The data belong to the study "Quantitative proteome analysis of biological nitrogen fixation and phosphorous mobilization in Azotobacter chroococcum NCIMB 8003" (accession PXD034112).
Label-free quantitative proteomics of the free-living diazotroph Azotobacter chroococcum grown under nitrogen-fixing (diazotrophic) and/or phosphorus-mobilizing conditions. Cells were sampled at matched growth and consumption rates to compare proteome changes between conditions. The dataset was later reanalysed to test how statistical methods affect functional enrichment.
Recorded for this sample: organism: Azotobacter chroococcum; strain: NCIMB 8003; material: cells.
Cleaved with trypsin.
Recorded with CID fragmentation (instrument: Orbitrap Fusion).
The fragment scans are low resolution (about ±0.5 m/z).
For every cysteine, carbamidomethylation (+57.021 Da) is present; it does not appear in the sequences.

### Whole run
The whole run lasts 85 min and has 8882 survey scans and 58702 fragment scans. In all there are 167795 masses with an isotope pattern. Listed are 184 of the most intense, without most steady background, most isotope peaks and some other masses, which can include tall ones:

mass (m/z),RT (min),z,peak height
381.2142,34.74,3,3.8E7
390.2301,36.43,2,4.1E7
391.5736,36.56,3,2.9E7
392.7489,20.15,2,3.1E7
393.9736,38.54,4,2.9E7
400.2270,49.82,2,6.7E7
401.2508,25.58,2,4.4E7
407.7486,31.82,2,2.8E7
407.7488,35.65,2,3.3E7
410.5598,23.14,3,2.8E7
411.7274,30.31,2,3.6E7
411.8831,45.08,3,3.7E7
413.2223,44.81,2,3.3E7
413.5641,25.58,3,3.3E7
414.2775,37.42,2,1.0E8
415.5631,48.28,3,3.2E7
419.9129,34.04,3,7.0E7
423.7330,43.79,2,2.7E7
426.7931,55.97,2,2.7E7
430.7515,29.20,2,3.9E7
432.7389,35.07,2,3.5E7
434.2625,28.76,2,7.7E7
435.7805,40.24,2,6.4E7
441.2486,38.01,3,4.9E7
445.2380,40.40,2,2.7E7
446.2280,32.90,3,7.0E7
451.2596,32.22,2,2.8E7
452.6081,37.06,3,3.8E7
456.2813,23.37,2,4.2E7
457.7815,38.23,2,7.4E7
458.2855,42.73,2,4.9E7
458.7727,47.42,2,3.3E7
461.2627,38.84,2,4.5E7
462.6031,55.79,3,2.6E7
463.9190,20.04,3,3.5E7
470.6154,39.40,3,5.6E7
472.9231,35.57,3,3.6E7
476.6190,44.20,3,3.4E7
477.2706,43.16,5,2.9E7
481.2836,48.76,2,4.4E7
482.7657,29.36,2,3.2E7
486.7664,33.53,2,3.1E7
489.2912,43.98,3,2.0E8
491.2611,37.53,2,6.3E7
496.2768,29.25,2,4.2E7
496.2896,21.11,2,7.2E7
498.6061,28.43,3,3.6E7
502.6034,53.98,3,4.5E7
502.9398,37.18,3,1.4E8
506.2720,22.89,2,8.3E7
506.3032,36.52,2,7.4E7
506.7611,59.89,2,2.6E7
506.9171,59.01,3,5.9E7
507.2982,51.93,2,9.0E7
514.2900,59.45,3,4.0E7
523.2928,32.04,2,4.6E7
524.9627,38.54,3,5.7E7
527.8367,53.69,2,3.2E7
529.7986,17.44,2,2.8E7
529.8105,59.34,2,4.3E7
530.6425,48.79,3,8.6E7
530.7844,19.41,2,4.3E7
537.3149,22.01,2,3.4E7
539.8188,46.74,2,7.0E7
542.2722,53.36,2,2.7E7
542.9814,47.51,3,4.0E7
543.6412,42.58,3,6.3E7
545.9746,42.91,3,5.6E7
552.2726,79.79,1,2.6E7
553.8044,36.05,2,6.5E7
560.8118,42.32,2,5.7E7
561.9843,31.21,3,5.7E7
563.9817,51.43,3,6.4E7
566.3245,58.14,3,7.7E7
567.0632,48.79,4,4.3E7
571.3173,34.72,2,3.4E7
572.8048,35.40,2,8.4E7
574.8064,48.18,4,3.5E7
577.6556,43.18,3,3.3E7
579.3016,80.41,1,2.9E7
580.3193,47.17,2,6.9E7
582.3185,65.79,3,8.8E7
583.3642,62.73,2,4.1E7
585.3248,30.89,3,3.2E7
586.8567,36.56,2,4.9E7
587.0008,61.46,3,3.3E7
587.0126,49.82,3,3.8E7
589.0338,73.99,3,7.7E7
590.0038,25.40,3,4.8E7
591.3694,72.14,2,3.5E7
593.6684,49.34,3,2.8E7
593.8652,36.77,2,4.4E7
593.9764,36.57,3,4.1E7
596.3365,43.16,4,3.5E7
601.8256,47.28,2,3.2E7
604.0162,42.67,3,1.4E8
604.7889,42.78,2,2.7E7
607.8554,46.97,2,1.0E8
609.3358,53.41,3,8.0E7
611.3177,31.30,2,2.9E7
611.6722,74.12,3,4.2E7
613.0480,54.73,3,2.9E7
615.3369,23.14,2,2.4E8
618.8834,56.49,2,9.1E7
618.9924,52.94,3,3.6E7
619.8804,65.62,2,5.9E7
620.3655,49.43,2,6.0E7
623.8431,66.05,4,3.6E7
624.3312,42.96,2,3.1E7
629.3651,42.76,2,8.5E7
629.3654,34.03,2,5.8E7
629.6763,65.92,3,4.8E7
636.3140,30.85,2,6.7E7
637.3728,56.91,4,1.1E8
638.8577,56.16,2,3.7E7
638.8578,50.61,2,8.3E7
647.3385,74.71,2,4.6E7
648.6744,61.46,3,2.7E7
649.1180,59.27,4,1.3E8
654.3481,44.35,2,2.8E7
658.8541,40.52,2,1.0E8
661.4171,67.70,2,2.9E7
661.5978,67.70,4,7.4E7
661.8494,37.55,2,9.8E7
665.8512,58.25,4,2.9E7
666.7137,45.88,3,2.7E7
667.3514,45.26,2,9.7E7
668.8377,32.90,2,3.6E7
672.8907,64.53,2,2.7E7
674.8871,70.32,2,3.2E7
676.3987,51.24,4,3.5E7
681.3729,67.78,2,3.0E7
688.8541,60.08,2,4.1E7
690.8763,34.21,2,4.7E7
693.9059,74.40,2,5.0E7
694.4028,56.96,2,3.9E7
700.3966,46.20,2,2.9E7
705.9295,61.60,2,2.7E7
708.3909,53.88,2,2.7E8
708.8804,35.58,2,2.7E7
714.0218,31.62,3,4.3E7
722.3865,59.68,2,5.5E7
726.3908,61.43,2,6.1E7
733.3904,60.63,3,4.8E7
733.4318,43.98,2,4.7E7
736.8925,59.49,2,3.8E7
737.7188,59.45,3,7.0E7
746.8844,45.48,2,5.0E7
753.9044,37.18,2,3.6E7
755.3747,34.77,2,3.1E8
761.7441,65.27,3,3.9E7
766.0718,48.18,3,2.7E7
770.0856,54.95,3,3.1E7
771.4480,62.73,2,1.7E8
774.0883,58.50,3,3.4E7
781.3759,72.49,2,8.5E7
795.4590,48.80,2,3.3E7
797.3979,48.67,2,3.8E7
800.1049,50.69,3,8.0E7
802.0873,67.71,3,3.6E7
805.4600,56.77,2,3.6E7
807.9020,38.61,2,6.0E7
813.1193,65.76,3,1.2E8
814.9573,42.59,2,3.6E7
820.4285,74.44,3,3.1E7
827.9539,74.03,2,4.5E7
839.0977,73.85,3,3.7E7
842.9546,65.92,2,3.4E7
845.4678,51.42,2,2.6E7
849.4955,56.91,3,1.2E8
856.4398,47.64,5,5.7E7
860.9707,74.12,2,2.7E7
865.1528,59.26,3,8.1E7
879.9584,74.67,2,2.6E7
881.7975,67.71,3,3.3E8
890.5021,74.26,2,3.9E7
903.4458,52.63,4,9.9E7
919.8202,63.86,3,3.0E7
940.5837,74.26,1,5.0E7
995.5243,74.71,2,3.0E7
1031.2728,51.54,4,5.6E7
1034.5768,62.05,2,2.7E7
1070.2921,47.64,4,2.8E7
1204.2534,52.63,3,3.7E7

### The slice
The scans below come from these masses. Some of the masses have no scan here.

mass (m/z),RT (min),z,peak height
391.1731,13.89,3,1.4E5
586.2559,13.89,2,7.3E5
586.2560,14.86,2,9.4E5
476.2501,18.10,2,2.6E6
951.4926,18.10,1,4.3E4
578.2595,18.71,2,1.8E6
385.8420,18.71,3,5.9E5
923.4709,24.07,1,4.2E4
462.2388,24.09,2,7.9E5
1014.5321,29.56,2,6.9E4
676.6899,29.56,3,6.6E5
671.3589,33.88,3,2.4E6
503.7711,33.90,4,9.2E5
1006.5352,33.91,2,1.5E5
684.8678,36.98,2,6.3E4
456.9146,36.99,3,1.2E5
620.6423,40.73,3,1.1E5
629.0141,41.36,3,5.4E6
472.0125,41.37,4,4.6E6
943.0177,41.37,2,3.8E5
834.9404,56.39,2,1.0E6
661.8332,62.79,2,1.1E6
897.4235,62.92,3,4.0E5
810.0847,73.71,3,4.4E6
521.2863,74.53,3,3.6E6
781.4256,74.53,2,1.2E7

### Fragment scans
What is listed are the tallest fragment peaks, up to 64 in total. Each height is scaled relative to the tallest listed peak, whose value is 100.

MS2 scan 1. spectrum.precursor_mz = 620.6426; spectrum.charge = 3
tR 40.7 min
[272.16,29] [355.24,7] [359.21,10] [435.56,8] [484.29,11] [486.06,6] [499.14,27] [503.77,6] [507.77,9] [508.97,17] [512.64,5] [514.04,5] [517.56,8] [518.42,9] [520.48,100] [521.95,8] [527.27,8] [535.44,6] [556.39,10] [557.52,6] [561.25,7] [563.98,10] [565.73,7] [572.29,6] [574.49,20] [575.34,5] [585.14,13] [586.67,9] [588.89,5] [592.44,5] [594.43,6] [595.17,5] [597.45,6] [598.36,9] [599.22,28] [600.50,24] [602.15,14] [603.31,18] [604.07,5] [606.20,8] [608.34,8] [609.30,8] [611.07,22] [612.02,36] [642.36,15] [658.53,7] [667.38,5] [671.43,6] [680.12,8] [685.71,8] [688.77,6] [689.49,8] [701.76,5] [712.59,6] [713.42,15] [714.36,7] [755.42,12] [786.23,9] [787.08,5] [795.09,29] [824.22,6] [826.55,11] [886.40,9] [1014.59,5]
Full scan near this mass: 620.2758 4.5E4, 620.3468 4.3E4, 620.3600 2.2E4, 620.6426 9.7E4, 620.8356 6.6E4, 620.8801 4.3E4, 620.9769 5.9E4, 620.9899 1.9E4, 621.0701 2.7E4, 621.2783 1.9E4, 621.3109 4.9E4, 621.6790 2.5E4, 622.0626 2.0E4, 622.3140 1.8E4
Assignment: FRAEQTDSVLDNPDPR [90%]
Matched peaks: y2 = 272.16; y4 = 484.29; b9-H2O++ = 508.97; b10++ = 574.49; y5 = 598.36; y6 = 713.42; y6 iso1 = 714.36; b14++ = 795.09; y7 = 826.55

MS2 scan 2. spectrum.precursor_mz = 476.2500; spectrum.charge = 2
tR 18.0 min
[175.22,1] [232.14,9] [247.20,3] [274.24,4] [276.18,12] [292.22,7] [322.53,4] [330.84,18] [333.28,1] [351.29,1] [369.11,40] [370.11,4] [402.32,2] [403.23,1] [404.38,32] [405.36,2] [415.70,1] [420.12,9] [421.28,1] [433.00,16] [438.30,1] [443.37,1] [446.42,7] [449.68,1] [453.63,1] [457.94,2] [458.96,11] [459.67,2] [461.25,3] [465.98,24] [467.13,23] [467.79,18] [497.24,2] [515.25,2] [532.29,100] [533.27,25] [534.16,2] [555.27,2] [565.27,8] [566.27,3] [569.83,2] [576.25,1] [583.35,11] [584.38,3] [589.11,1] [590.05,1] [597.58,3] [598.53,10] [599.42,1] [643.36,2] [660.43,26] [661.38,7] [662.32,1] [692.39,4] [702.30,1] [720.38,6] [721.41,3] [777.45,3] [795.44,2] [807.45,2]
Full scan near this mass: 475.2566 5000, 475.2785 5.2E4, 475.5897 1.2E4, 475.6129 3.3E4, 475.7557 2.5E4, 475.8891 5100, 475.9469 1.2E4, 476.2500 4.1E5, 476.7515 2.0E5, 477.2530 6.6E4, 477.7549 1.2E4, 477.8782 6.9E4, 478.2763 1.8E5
Assignment: SGFKYHGR [99%]
Matched peaks: y2 = 232.14; b3-H2O = 274.24; b3 = 292.22; y5++ = 330.84; y3 = 369.11; y3 iso1 = 370.11; b4-H2O = 402.32; y6++ = 404.38; b4 = 420.12; b4 iso1 = 421.28; y7++ = 433.00; y4 = 532.29; y4 iso1 = 533.27; b5-H2O = 565.27; b5 = 583.35; b5 iso1 = 584.38; y5 = 660.43; y5 iso1 = 661.38; a6 = 692.39; b6 = 720.38; b6 iso1 = 721.41; b7 = 777.45; y6 = 807.45

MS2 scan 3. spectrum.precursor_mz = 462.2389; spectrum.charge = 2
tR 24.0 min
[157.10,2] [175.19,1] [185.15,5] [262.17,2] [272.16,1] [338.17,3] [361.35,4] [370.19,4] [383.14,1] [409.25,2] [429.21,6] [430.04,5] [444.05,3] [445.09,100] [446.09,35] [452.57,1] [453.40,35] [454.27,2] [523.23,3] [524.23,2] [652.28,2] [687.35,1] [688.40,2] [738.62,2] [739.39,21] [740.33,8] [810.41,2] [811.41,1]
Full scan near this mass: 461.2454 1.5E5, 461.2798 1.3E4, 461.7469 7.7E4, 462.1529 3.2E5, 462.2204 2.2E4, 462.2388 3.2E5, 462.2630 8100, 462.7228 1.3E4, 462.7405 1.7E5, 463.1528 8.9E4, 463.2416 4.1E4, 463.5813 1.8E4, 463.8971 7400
Assignment: LASENAYR [99%]
Matched peaks: b2 = 185.15; b3 = 272.16; y2 = 338.17; y6-H2O++ = 361.35; y6++ = 370.19; y3 = 409.25; p-H2O++ = 453.40; y4 = 523.23; y6 = 739.39; y6 iso1 = 740.33; y7 = 810.41; y7 iso1 = 811.41

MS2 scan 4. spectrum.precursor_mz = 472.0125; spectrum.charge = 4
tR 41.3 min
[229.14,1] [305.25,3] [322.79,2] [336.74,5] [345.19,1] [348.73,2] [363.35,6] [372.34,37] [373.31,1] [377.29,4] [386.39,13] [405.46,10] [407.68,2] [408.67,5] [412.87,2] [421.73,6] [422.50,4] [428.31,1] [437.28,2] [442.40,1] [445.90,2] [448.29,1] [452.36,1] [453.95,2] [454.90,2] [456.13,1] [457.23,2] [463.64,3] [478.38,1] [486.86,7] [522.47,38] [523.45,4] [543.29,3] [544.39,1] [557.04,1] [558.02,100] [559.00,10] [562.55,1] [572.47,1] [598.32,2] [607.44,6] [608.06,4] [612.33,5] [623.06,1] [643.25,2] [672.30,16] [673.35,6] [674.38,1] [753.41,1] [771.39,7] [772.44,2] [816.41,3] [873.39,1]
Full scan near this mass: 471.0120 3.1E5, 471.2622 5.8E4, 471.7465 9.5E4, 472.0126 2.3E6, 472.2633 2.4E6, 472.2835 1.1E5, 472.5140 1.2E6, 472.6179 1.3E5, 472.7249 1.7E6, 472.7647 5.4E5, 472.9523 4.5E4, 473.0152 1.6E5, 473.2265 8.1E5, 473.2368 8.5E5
Assignment: AKDLDEVAAQEAVKAAQK [99%]
Matched peaks: b6++ = 336.74; y11+++ = 372.34; b7++ = 386.39; y12+++ = 405.46; b8++ = 421.73; b9++ = 457.23; y10++ = 522.47; b5 = 543.29; b5 iso1 = 544.39; y11++ = 558.02; y12++ = 607.44; b6 = 672.30; b6 iso1 = 673.35; b7 = 771.39; b7 iso1 = 772.44

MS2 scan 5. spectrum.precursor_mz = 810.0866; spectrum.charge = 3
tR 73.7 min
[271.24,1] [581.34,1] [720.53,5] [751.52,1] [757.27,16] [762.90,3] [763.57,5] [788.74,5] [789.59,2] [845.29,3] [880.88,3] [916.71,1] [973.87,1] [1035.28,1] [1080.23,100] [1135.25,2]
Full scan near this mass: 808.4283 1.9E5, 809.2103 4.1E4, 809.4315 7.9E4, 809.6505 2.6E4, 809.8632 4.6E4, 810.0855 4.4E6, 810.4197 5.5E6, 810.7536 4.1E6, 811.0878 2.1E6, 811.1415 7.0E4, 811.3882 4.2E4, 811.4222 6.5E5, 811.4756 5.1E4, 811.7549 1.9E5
Assignment: AAQPDDAALGTLQMKLDDLAKGDA [60%]
Matched peaks: y22+++ = 762.90; y15++ = 788.74; y16++ = 845.29; y17++ = 880.88

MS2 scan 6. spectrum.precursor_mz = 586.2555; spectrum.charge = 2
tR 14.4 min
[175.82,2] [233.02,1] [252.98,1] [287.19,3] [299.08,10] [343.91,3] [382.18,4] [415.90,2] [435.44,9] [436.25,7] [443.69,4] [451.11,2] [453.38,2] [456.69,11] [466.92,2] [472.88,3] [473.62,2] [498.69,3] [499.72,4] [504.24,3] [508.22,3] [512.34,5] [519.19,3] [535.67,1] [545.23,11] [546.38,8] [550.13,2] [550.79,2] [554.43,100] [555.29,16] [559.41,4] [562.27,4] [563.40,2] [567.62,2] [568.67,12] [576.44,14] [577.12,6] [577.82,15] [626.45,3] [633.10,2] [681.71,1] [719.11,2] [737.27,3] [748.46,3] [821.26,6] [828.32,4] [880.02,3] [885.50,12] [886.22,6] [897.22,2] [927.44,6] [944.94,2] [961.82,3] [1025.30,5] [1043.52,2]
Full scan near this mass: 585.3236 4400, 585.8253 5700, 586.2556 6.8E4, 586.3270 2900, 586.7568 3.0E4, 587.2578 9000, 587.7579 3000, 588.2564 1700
Assignment: TGQGM(+15.99)MDCKK [75%]; TGQGMM(+15.99)DCKK [25%]
The peaks do not settle the modification site.
Matched peaks (best match): b3 = 287.19; y3 = 435.44; y4 = 550.13; b7 = 737.27; y6 = 828.32; y7 = 885.50; b8 = 897.22; b9 = 1025.30

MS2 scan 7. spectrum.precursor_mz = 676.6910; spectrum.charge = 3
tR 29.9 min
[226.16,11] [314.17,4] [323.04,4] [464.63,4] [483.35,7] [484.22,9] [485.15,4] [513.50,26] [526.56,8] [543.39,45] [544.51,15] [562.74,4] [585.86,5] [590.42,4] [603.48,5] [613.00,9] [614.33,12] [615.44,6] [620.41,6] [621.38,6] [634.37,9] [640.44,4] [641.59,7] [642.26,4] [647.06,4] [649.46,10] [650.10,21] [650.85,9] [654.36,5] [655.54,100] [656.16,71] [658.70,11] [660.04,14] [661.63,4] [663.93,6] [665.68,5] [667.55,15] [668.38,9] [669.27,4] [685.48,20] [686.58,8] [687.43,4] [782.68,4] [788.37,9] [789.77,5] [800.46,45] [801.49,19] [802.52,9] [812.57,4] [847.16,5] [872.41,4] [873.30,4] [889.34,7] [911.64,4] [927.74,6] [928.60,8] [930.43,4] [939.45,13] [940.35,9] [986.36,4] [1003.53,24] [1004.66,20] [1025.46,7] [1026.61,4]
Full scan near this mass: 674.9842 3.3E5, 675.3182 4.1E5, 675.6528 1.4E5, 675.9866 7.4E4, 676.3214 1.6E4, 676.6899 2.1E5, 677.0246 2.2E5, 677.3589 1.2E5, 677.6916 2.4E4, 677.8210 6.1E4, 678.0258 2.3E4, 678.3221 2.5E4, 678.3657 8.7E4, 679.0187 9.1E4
Assignment: NRELM(+15.99)GATNPKDAAPGTIR [99%]
Matched peaks: y10++ = 513.50; y5 = 543.39; y5 iso1 = 544.51; y6 = 614.33; y6 iso1 = 615.44; y13++ = 656.16; y7 = 685.48; y7 iso1 = 686.58; b7 = 788.37; y8 = 800.46; y8 iso1 = 801.49; b8-NH3 = 872.41; b18++ = 927.74; y9 = 928.60; b9 = 1003.53

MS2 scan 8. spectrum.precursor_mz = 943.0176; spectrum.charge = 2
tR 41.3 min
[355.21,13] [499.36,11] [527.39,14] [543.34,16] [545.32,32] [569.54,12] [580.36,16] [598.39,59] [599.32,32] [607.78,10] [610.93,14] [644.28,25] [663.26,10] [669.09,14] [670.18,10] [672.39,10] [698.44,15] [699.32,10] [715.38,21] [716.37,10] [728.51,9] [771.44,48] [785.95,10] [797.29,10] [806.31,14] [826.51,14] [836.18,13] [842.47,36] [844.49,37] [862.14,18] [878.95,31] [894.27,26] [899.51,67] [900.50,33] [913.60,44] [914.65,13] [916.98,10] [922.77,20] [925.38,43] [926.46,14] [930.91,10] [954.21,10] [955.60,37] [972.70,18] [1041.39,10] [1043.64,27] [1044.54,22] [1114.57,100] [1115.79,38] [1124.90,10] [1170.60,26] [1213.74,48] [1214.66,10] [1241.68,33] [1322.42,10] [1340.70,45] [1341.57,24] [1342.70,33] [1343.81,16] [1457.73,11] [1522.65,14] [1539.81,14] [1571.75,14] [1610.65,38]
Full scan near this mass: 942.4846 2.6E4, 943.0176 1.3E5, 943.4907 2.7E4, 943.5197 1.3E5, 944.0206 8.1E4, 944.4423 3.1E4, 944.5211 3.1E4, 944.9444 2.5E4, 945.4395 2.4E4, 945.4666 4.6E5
The same neutral mass as scan 4, in a different charge state and at about the same time. Recurring here: that scan's b5, b6 and b7.
Assignment: AKDLDEVAAQEAVKAAQK [98%]
Matched peaks: y5-H2O = 527.39; b5 = 543.34; y5 = 545.32; a6 or y6 = 644.28; b6 = 672.39; y7-NH3 = 698.44; y7 = 715.38; y7 iso1 = 716.37; b7 = 771.44; y15++ = 785.95; y8-H2O = 826.51; b8 = 842.47; y8 = 844.49; b9 = 913.60; b9 iso1 = 914.65; y9-NH3 = 955.60; y9 = 972.70; y10 = 1043.64; y10 iso1 = 1044.54; y11 = 1114.57; b11 = 1170.60; y12 = 1213.74; y12 iso1 = 1214.66; b12 = 1241.68; b13 = 1340.70; b13 iso1 = 1341.57; y13 = 1342.70; y13 iso1 = 1343.81; y14 = 1457.73; b15 = 1539.81

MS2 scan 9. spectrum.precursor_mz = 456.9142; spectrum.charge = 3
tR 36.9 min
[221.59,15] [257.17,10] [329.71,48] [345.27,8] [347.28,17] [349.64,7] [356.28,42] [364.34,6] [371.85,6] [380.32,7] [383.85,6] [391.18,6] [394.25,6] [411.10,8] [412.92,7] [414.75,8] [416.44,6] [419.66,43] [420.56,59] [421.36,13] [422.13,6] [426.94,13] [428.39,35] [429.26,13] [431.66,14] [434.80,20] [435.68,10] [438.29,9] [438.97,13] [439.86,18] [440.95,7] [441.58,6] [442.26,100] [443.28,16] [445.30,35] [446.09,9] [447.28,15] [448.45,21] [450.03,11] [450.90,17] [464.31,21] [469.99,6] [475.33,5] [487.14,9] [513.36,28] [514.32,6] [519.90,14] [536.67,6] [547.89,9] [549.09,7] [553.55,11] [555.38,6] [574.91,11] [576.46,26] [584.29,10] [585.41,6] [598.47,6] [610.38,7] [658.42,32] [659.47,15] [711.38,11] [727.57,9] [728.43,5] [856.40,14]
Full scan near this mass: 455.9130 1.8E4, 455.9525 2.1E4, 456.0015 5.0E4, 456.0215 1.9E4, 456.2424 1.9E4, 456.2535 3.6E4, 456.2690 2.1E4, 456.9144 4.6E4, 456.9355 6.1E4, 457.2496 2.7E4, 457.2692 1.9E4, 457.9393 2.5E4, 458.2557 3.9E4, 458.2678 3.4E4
Assignment: KVYFCSAAPAVR [99%]
Matched peaks: y2-NH3 or y5++ = 257.17; y3 = 345.27; b5++ = 349.64; b3 = 391.18; y8++ = 416.44; b7-H2O++ = 419.66; y4 = 442.26; y4 iso1 = 443.28; b8++ = 464.31; y5 = 513.36; y5 iso1 = 514.32; y6 = 584.29; b7 = 856.40

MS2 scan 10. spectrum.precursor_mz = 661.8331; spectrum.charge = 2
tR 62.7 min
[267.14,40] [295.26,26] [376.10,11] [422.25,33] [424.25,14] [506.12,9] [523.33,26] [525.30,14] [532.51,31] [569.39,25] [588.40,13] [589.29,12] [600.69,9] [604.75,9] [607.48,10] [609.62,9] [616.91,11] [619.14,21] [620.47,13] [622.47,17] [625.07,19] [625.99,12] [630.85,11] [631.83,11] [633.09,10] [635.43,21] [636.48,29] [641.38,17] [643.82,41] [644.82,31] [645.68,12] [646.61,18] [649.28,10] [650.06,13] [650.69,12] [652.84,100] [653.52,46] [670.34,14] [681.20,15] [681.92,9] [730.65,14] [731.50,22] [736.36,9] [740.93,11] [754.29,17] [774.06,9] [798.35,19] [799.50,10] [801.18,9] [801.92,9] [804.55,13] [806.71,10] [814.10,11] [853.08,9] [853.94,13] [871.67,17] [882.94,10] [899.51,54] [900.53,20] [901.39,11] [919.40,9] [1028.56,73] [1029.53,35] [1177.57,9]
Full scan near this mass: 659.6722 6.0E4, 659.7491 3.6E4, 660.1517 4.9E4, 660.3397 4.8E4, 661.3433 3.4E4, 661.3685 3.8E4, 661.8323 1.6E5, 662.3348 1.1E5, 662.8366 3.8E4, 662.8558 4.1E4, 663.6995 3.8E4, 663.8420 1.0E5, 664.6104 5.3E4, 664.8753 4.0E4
Assignment: FFETQTFFQK [99%]
Matched peaks: a2 = 267.14; b2 = 295.26; y3 = 422.25; b3 = 424.25; b4 = 525.30; y4 = 569.39; y9++ = 588.40; p-H2O++ = 652.84; y5 = 670.34; b6-H2O = 736.36; b6 = 754.29; y6 = 798.35; y6 iso1 = 799.50; y7 = 899.51; y7 iso1 = 900.53; y8 = 1028.56; y8 iso1 = 1029.53

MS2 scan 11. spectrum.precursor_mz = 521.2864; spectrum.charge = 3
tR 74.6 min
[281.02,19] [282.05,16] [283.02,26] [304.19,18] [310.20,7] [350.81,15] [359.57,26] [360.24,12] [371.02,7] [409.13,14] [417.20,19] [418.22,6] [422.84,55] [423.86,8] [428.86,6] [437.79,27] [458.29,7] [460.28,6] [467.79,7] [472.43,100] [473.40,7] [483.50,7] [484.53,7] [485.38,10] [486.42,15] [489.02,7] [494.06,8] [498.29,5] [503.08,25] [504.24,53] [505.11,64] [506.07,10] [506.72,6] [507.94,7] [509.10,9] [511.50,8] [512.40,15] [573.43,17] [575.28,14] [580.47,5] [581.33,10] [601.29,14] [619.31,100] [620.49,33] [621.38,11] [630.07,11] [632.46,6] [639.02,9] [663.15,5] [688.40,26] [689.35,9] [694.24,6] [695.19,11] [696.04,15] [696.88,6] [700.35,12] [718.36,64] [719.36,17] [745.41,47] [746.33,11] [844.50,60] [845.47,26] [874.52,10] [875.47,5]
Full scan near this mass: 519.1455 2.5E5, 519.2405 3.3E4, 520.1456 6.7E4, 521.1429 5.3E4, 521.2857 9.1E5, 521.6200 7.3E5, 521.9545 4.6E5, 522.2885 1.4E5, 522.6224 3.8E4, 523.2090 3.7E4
Assignment: FAQDLLGVVDSLER [99%]
Matched peaks: y2 = 304.19; y5++ = 310.20; y3 = 417.20; y3 iso1 = 418.22; b8++ = 422.84; y8-H2O++ = 428.86; y8++ = 437.79; b9++ = 472.43; y4 = 504.24; b11++ = 573.43; b5 = 575.28; y5-H2O = 601.29; y5 = 619.31; y5 iso1 = 620.49; b12++ = 630.07; b6 = 688.40; b6 iso1 = 689.35; y6-H2O = 700.35; y6 = 718.36; y6 iso1 = 719.36; b7 = 745.41; b7 iso1 = 746.33; b8 = 844.50; b8 iso1 = 845.47; y8 = 874.52; y8 iso1 = 875.47

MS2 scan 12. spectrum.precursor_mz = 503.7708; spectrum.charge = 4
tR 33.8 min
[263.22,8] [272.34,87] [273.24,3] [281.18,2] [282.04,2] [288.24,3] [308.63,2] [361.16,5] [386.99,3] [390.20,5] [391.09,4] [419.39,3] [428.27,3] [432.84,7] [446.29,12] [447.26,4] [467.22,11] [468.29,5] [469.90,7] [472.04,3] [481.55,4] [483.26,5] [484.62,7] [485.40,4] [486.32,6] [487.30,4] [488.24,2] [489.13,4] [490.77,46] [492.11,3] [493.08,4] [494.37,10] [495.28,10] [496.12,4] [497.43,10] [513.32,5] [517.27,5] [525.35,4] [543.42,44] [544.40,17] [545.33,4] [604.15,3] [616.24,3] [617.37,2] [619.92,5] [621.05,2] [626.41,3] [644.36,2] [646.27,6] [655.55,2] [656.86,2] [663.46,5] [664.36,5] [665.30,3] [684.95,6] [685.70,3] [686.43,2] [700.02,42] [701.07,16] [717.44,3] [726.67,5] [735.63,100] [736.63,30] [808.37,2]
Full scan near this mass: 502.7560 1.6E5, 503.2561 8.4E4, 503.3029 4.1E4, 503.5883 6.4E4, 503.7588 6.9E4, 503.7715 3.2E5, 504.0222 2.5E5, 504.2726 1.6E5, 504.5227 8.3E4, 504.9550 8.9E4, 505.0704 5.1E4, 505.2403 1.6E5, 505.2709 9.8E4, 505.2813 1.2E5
Assignment: NRELMGATNPKDAAPGTIR [99%]
Matched peaks: y5++ = 272.34; y2 = 288.24; y4 = 446.29; y4 iso1 = 447.26; b13+++ = 467.22; b14+++ = 490.77; b9++ = 494.37; b4-H2O = 495.28; b4-H2O iso1 = 496.12; y5 = 543.42; y5 iso1 = 544.40; b5 = 644.36; b13++ = 700.02; b14++ = 735.63

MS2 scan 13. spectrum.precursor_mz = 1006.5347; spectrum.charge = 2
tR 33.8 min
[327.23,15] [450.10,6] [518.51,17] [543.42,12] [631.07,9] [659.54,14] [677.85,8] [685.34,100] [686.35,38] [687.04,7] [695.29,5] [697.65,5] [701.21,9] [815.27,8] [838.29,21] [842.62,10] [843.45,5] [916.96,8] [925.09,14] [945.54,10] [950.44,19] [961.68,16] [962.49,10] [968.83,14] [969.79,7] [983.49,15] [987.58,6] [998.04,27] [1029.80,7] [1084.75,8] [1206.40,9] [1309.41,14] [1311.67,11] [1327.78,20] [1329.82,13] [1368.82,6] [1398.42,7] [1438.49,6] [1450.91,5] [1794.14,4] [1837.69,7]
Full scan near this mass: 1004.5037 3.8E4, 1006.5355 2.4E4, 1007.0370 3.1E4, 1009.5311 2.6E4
Against scan 7, this peptide measures about 16.00 Da lighter. Recurring here: scan 7's y5 and y7. Moved by the same mass: scan 7's b9 to 987.58.
Assignment: NRELMGATNPKDAAPGTIR [90%]
Matched peaks: y5 = 543.42; y7 = 685.34; y7 iso1 = 686.35; b6 = 701.21; b9 = 987.58; b10 = 1084.75; y13 = 1311.67; b12 = 1327.78; y14 = 1368.82

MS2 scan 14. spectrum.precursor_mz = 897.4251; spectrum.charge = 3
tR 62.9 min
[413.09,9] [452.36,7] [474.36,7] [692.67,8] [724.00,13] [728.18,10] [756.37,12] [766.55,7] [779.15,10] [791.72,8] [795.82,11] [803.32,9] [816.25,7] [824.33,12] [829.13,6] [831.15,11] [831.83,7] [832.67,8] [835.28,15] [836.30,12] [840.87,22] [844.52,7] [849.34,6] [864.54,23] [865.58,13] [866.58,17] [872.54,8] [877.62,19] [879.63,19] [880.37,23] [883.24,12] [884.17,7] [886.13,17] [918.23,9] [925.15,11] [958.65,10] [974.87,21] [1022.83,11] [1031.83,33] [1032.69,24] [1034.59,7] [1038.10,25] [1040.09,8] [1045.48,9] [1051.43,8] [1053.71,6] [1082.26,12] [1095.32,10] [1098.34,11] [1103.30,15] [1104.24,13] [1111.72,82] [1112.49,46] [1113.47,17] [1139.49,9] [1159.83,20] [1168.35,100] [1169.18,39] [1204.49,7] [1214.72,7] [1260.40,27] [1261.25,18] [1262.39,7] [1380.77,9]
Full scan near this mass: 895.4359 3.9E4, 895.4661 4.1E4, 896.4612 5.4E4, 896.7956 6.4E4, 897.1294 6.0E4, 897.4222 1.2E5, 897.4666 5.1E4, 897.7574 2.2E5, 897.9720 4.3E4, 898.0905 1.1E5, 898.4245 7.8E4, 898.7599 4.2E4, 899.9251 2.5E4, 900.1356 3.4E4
Assignment: VAGQLCNTTYAFEHSDQFFTEPK [99%]
Matched peaks: b5-NH3 = 452.36; y4 = 474.36; b13++ = 728.18; y12++ = 756.37; y19+++ = 779.15; y13++ = 791.72; b15++ or y21+++ = 840.87; b8 = 844.52; y22+++ or y14-H2O++ = 864.54; y16++ = 974.87; y17++ = 1031.83; y9 = 1098.34; y18++ = 1111.72; y19++ = 1168.35

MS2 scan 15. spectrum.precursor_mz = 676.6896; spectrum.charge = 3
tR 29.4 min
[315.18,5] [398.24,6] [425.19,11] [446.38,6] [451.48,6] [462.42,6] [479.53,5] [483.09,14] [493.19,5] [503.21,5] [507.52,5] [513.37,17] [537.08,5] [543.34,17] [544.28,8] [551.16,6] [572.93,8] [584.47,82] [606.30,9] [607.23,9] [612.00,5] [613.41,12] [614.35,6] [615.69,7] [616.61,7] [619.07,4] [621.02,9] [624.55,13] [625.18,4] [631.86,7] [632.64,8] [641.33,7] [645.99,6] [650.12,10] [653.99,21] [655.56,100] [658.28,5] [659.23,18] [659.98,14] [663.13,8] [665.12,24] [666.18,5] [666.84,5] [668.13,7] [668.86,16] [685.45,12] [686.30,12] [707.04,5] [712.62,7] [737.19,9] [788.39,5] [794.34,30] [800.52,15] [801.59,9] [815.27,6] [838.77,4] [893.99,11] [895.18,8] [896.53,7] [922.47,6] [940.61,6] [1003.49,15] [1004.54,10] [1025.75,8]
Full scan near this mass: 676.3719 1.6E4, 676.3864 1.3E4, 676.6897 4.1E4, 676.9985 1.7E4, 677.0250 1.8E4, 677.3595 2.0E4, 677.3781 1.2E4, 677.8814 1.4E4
The same precursor as scan 7. Shared peaks include scan 7's b7, b9, y5, y7 and y8.
Assignment: NRELM(+15.99)GATNPKDAAPGTIR [99%]
Matched peaks: y4 = 446.38; b4 or y10++ = 513.37; y5 = 543.34; y5 iso1 = 544.28; b11-NH3++ or b11-H2O++ = 606.30; y12++ = 621.02; y7 = 685.45; b7 = 788.39; y8 = 800.52; y8 iso1 = 801.59; b9 = 1003.49; b9 iso1 = 1004.54; y10 = 1025.75

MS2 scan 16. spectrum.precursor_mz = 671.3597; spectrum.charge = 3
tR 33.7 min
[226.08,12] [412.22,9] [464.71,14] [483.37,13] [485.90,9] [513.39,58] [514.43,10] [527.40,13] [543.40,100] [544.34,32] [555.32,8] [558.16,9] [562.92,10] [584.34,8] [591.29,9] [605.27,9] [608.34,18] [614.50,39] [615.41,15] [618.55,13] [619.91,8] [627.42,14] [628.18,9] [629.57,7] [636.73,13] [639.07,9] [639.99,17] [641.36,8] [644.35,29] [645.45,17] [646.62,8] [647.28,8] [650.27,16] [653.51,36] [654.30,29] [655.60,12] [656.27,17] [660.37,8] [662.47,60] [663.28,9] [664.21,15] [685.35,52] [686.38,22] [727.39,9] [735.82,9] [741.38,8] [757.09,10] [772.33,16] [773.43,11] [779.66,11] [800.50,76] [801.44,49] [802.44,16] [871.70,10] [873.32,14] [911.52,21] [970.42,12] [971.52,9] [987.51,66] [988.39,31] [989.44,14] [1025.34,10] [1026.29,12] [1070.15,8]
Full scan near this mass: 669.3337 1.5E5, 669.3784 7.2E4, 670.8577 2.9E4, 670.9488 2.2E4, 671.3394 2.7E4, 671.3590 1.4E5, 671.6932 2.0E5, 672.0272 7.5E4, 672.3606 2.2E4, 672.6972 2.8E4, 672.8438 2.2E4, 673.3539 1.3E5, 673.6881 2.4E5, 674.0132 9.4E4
Same neutral mass as scan 13, at another charge and at about the same time. Shared peaks include scan 13's b9, y5 and y7.
Assignment: NRELMGATNPKDAAPGTIR [99%]
Matched peaks: y9++ = 464.71; b4 or y10++ = 513.39; y5 = 543.40; y5 iso1 = 544.34; y6 = 614.50; y6 iso1 = 615.41; b5 = 644.35; y13-H2O++ = 647.28; y7 = 685.35; y7 iso1 = 686.38; b7 = 772.33; y8 = 800.50; y8 iso1 = 801.44; y17++ = 871.70; b8 = 873.32; b9 = 987.51; b9 iso1 = 988.39

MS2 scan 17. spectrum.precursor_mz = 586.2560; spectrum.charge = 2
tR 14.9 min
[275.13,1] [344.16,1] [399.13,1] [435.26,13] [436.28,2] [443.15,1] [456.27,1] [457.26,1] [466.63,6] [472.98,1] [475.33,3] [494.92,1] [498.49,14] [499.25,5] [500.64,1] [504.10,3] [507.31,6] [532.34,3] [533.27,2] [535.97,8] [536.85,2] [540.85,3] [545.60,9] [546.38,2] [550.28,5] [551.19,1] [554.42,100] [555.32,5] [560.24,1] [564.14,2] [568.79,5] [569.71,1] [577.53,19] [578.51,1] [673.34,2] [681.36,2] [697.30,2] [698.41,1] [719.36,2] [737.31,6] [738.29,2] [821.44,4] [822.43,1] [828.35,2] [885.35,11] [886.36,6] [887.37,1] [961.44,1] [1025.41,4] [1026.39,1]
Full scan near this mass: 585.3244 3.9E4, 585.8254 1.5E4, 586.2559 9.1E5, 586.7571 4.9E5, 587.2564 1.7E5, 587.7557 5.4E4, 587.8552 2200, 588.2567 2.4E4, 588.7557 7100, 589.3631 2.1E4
Assignment: TGQGMM(+15.99)DCKK [75%]; TGQGM(+15.99)MDCKK [20%]
The peaks do not settle the modification site.
Matched peaks (best match): y3 = 435.26; y3 iso1 = 436.28; b5 = 475.33; y8-H2O++ = 498.49; y8++ = 507.31; y4-H2O = 532.34; y9++ = 535.97; y4 = 550.28; y4 iso1 = 551.19; p-H2O++ = 577.53; b7 = 737.31; b7 iso1 = 738.29; y6 = 828.35; y7 = 885.35; y7 iso1 = 886.36; b9 = 1025.41; b9 iso1 = 1026.39

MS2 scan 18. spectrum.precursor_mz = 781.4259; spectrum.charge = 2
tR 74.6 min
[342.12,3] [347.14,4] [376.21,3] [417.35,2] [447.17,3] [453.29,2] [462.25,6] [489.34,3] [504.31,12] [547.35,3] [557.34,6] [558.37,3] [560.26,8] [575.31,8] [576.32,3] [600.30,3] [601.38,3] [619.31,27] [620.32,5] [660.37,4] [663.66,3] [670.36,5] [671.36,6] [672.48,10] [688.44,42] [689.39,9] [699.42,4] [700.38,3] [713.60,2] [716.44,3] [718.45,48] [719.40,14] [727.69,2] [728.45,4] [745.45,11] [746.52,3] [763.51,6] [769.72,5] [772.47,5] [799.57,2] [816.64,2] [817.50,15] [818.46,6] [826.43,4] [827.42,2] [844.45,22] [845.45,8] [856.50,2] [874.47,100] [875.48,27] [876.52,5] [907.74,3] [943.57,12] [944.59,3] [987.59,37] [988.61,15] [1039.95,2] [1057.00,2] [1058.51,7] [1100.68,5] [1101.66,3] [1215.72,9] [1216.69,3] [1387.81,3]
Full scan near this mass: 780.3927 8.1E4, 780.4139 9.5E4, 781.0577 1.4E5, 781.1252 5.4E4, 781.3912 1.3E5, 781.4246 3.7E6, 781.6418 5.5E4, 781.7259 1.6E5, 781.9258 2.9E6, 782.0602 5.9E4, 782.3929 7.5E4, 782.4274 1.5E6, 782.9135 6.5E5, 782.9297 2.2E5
Same neutral mass as scan 11, at another charge and at about the same time. The peaks in common include that scan's b6, b7, b8, y3, y4, y5, y6 and y8.
Assignment: FAQDLLGVVDSLER [99%]
Matched peaks: b3 = 347.14; y3 = 417.35; b4 = 462.25; y4 = 504.31; a5 = 547.35; b5-H2O = 557.34; b5 = 575.31; b5 iso1 = 576.32; y5 = 619.31; y5 iso1 = 620.32; a6 = 660.37; b6-H2O = 670.36; b6-NH3 = 671.36; y12++ = 672.48; b6 = 688.44; b6 iso1 = 689.39; y6 = 718.45; y6 iso1 = 719.40; b7-NH3 = 728.45; b7 = 745.45; b7 iso1 = 746.52; p-H2O++ = 772.47; y7-H2O = 799.57; y7 = 817.50; y7 iso1 = 818.46; b8-H2O = 826.43; b8 = 844.45; b8 iso1 = 845.45; y8-H2O = 856.50; y8 = 874.47; y8 iso1 = 875.48; b9 = 943.57; b9 iso1 = 944.59; y9 = 987.59; y9 iso1 = 988.61; b10 = 1058.51; y10 = 1100.68; y10 iso1 = 1101.66; y11 = 1215.72; y11 iso1 = 1216.69; b13 = 1387.81

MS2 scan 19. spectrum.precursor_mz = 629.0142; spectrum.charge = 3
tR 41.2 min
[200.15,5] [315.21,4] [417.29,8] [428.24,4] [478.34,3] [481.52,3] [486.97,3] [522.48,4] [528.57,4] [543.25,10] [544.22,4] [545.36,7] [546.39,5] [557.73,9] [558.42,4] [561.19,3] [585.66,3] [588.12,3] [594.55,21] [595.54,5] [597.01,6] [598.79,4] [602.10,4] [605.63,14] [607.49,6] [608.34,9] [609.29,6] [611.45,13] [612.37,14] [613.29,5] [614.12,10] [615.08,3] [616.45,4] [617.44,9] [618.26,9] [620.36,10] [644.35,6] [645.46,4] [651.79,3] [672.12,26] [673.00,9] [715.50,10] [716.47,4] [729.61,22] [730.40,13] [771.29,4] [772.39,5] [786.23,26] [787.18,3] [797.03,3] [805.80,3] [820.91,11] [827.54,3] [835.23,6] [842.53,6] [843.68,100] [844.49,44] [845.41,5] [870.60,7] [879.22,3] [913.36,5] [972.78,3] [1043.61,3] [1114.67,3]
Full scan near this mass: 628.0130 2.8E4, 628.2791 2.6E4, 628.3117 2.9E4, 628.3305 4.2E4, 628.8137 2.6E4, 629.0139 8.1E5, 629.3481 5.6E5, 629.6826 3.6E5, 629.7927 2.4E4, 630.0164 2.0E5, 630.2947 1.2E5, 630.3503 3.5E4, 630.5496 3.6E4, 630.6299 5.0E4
Same neutral mass as scan 8, in a different charge state and at about the same time. The peaks in common include scan 8's b5, b8, y5, y7, y8, y10, y11 and y15++.
Assignment: AKDLDEVAAQEAVKAAQK [99%]
Matched peaks: b2 = 200.15; b3 = 315.21; y4 = 417.29; b4 = 428.24; y10++ = 522.48; b5 = 543.25; b5 iso1 = 544.22; y5 = 545.36; y11++ = 557.73; y17+++ = 605.63; y12++ = 607.49; b12-H2O++ = 612.37; y13++ = 672.12; y7 = 715.50; y7 iso1 = 716.47; y14++ = 729.61; y15++ = 786.23; b8 = 842.53; y16++ = 843.68; y8 = 844.49; y8 iso1 = 845.41; y10 = 1043.61; y11 = 1114.67

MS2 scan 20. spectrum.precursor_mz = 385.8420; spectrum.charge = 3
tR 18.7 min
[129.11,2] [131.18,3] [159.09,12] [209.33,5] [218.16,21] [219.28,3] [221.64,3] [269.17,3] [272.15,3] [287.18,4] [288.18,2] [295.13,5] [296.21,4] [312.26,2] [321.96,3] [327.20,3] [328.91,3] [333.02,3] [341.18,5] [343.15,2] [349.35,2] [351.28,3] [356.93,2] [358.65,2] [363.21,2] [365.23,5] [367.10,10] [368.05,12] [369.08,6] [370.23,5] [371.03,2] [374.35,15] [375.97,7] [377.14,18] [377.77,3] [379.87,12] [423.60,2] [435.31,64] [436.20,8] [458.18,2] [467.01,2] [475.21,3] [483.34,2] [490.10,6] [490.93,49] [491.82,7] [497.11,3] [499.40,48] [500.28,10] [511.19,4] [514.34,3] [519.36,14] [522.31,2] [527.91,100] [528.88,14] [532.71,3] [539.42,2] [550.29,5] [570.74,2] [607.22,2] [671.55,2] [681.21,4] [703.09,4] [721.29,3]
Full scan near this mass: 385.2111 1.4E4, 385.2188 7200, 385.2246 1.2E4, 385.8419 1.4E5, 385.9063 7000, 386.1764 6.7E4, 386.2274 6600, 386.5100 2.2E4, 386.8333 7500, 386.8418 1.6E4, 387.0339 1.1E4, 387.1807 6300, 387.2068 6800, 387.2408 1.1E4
Assignment: TGQGMMDCKK [99%]
Matched peaks: a2 = 131.18; b2 = 159.09; y3++ = 218.16; b3-H2O = 269.17; b3 = 287.18; y5++ = 341.18; p-H2O+++ = 379.87; y3 or y7++ = 435.31; b5 = 475.21; y8++ = 499.40; y9++ = 527.91; y4 = 550.29; y5 = 681.21; b7 = 721.29

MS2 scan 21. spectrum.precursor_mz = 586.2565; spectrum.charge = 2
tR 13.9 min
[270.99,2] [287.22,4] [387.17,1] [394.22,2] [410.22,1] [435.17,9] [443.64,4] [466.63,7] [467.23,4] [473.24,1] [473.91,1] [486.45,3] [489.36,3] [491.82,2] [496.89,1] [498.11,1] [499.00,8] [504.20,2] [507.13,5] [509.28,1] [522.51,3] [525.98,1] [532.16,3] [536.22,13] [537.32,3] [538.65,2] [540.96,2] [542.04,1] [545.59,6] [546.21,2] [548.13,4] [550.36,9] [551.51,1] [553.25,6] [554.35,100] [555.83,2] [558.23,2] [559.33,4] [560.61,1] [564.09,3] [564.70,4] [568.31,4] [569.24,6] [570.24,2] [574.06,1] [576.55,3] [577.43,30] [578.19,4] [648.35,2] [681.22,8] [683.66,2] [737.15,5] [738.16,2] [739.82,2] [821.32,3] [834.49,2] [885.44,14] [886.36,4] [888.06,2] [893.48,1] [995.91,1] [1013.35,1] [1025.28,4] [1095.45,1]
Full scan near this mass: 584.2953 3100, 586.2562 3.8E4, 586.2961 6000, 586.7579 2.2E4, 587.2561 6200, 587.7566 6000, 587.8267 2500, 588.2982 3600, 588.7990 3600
Compared with scan 20, the neutral mass is about 15.99 Da heavier. The peaks in common include that scan's b3, y4 and y5. Moved by the same mass, divided by the ion's charge: scan 20's b7 to 737.15, y8++ to 507.13, y9++ to 536.22.
Assignment: TGQGM(+15.99)MDCKK [95%]
Matched peaks: b3 = 287.22; y3 = 435.17; y8++ = 507.13; y4-H2O = 532.16; y9++ = 536.22; y4 = 550.36; y4 iso1 = 551.51; p-H2O++ = 577.43; y5 = 681.22; b7 = 737.15; b7 iso1 = 738.16; y7 = 885.44; y7 iso1 = 886.36; b9 = 1025.28

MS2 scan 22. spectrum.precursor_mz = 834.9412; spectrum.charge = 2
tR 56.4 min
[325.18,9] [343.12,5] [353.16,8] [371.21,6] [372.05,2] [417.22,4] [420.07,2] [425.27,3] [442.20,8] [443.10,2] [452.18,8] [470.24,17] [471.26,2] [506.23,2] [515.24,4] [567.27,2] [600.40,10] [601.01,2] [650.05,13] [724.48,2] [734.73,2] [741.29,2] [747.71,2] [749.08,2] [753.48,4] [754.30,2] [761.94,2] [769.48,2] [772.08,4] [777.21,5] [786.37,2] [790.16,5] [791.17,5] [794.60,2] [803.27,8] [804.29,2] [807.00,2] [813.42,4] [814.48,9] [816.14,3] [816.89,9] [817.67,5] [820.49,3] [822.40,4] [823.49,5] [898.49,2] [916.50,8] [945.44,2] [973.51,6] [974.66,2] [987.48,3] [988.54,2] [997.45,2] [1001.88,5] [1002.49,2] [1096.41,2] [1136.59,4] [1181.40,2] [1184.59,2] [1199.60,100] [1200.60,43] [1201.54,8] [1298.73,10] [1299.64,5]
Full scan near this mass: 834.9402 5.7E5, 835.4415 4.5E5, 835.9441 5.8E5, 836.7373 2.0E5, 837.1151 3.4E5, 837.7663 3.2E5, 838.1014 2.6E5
Assignment: EAGIVPDAGSANAVLER [99%]
Matched peaks: a4 = 343.12; b4-H2O = 353.16; b4 = 371.21; b4 iso1 = 372.05; y3 = 417.22; a5 = 442.20; b5-H2O = 452.18; b5 = 470.24; b5 iso1 = 471.26; y12++ = 600.40; y13++ = 650.05; b8 = 753.48; b8 iso1 = 754.30; y9-H2O = 898.49; y9 = 916.50; y10 = 987.48; y10 iso1 = 988.54; b13-NH3 = 1136.59; y12 = 1199.60; y12 iso1 = 1200.60; y13 = 1298.73; y13 iso1 = 1299.64

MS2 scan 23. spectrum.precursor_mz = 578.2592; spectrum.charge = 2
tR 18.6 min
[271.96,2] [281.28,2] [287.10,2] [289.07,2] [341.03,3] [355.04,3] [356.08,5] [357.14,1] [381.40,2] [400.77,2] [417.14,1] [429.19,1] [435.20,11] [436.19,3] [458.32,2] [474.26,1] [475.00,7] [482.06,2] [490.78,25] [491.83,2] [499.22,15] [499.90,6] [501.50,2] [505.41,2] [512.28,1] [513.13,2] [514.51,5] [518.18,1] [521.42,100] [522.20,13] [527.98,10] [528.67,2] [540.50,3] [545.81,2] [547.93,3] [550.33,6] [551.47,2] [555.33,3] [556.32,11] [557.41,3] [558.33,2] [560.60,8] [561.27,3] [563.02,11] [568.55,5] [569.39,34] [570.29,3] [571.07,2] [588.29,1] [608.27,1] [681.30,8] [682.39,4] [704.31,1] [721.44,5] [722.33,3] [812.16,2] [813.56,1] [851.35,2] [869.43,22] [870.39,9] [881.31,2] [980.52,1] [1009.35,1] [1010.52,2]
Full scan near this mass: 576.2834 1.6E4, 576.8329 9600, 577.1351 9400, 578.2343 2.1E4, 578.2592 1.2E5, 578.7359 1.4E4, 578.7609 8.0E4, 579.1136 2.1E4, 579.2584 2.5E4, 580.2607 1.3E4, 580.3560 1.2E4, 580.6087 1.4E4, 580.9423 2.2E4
The same neutral mass as scan 20, at another charge and at about the same time. The peaks in common include scan 20's b3, y4, y5, y8++ and y9++.
Assignment: TGQGMMDCKK [99%]
Matched peaks: b3 = 287.10; y3 = 435.20; y3 iso1 = 436.19; y8++ = 499.22; y9++ = 527.98; y4 = 550.33; y4 iso1 = 551.47; p-H2O++ = 569.39; y5 = 681.30; y5 iso1 = 682.39; y7 = 869.43; y7 iso1 = 870.39

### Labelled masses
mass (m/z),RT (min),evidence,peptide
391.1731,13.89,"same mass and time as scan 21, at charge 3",TGQGM(+15.99)MDCKK
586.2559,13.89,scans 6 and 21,TGQGM(+15.99)MDCKK
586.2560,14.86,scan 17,TGQGMM(+15.99)DCKK (site uncertain)
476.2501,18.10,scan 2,SGFKYHGR
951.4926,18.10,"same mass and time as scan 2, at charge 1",SGFKYHGR
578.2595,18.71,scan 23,TGQGMMDCKK
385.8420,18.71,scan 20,TGQGMMDCKK
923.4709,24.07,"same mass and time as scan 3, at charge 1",LASENAYR
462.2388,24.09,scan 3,LASENAYR
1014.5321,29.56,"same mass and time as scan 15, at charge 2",NRELM(+15.99)GATNPKDAAPGTIR
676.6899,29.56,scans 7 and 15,NRELM(+15.99)GATNPKDAAPGTIR
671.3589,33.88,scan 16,NRELMGATNPKDAAPGTIR
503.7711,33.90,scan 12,NRELMGATNPKDAAPGTIR
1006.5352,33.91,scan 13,NRELMGATNPKDAAPGTIR
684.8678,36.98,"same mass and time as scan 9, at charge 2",KVYFCSAAPAVR
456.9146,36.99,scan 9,KVYFCSAAPAVR
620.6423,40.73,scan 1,FRAEQTDSVLDNPDPR
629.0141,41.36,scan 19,AKDLDEVAAQEAVKAAQK
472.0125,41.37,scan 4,AKDLDEVAAQEAVKAAQK
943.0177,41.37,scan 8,AKDLDEVAAQEAVKAAQK
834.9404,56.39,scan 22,EAGIVPDAGSANAVLER
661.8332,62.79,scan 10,FFETQTFFQK
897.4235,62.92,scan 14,VAGQLCNTTYAFEHSDQFFTEPK
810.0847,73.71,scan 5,AAQPDDAALGTLQMKLDDLAKGDA (uncertain)
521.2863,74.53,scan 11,FAQDLLGVVDSLER
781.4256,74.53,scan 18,FAQDLLGVVDSLER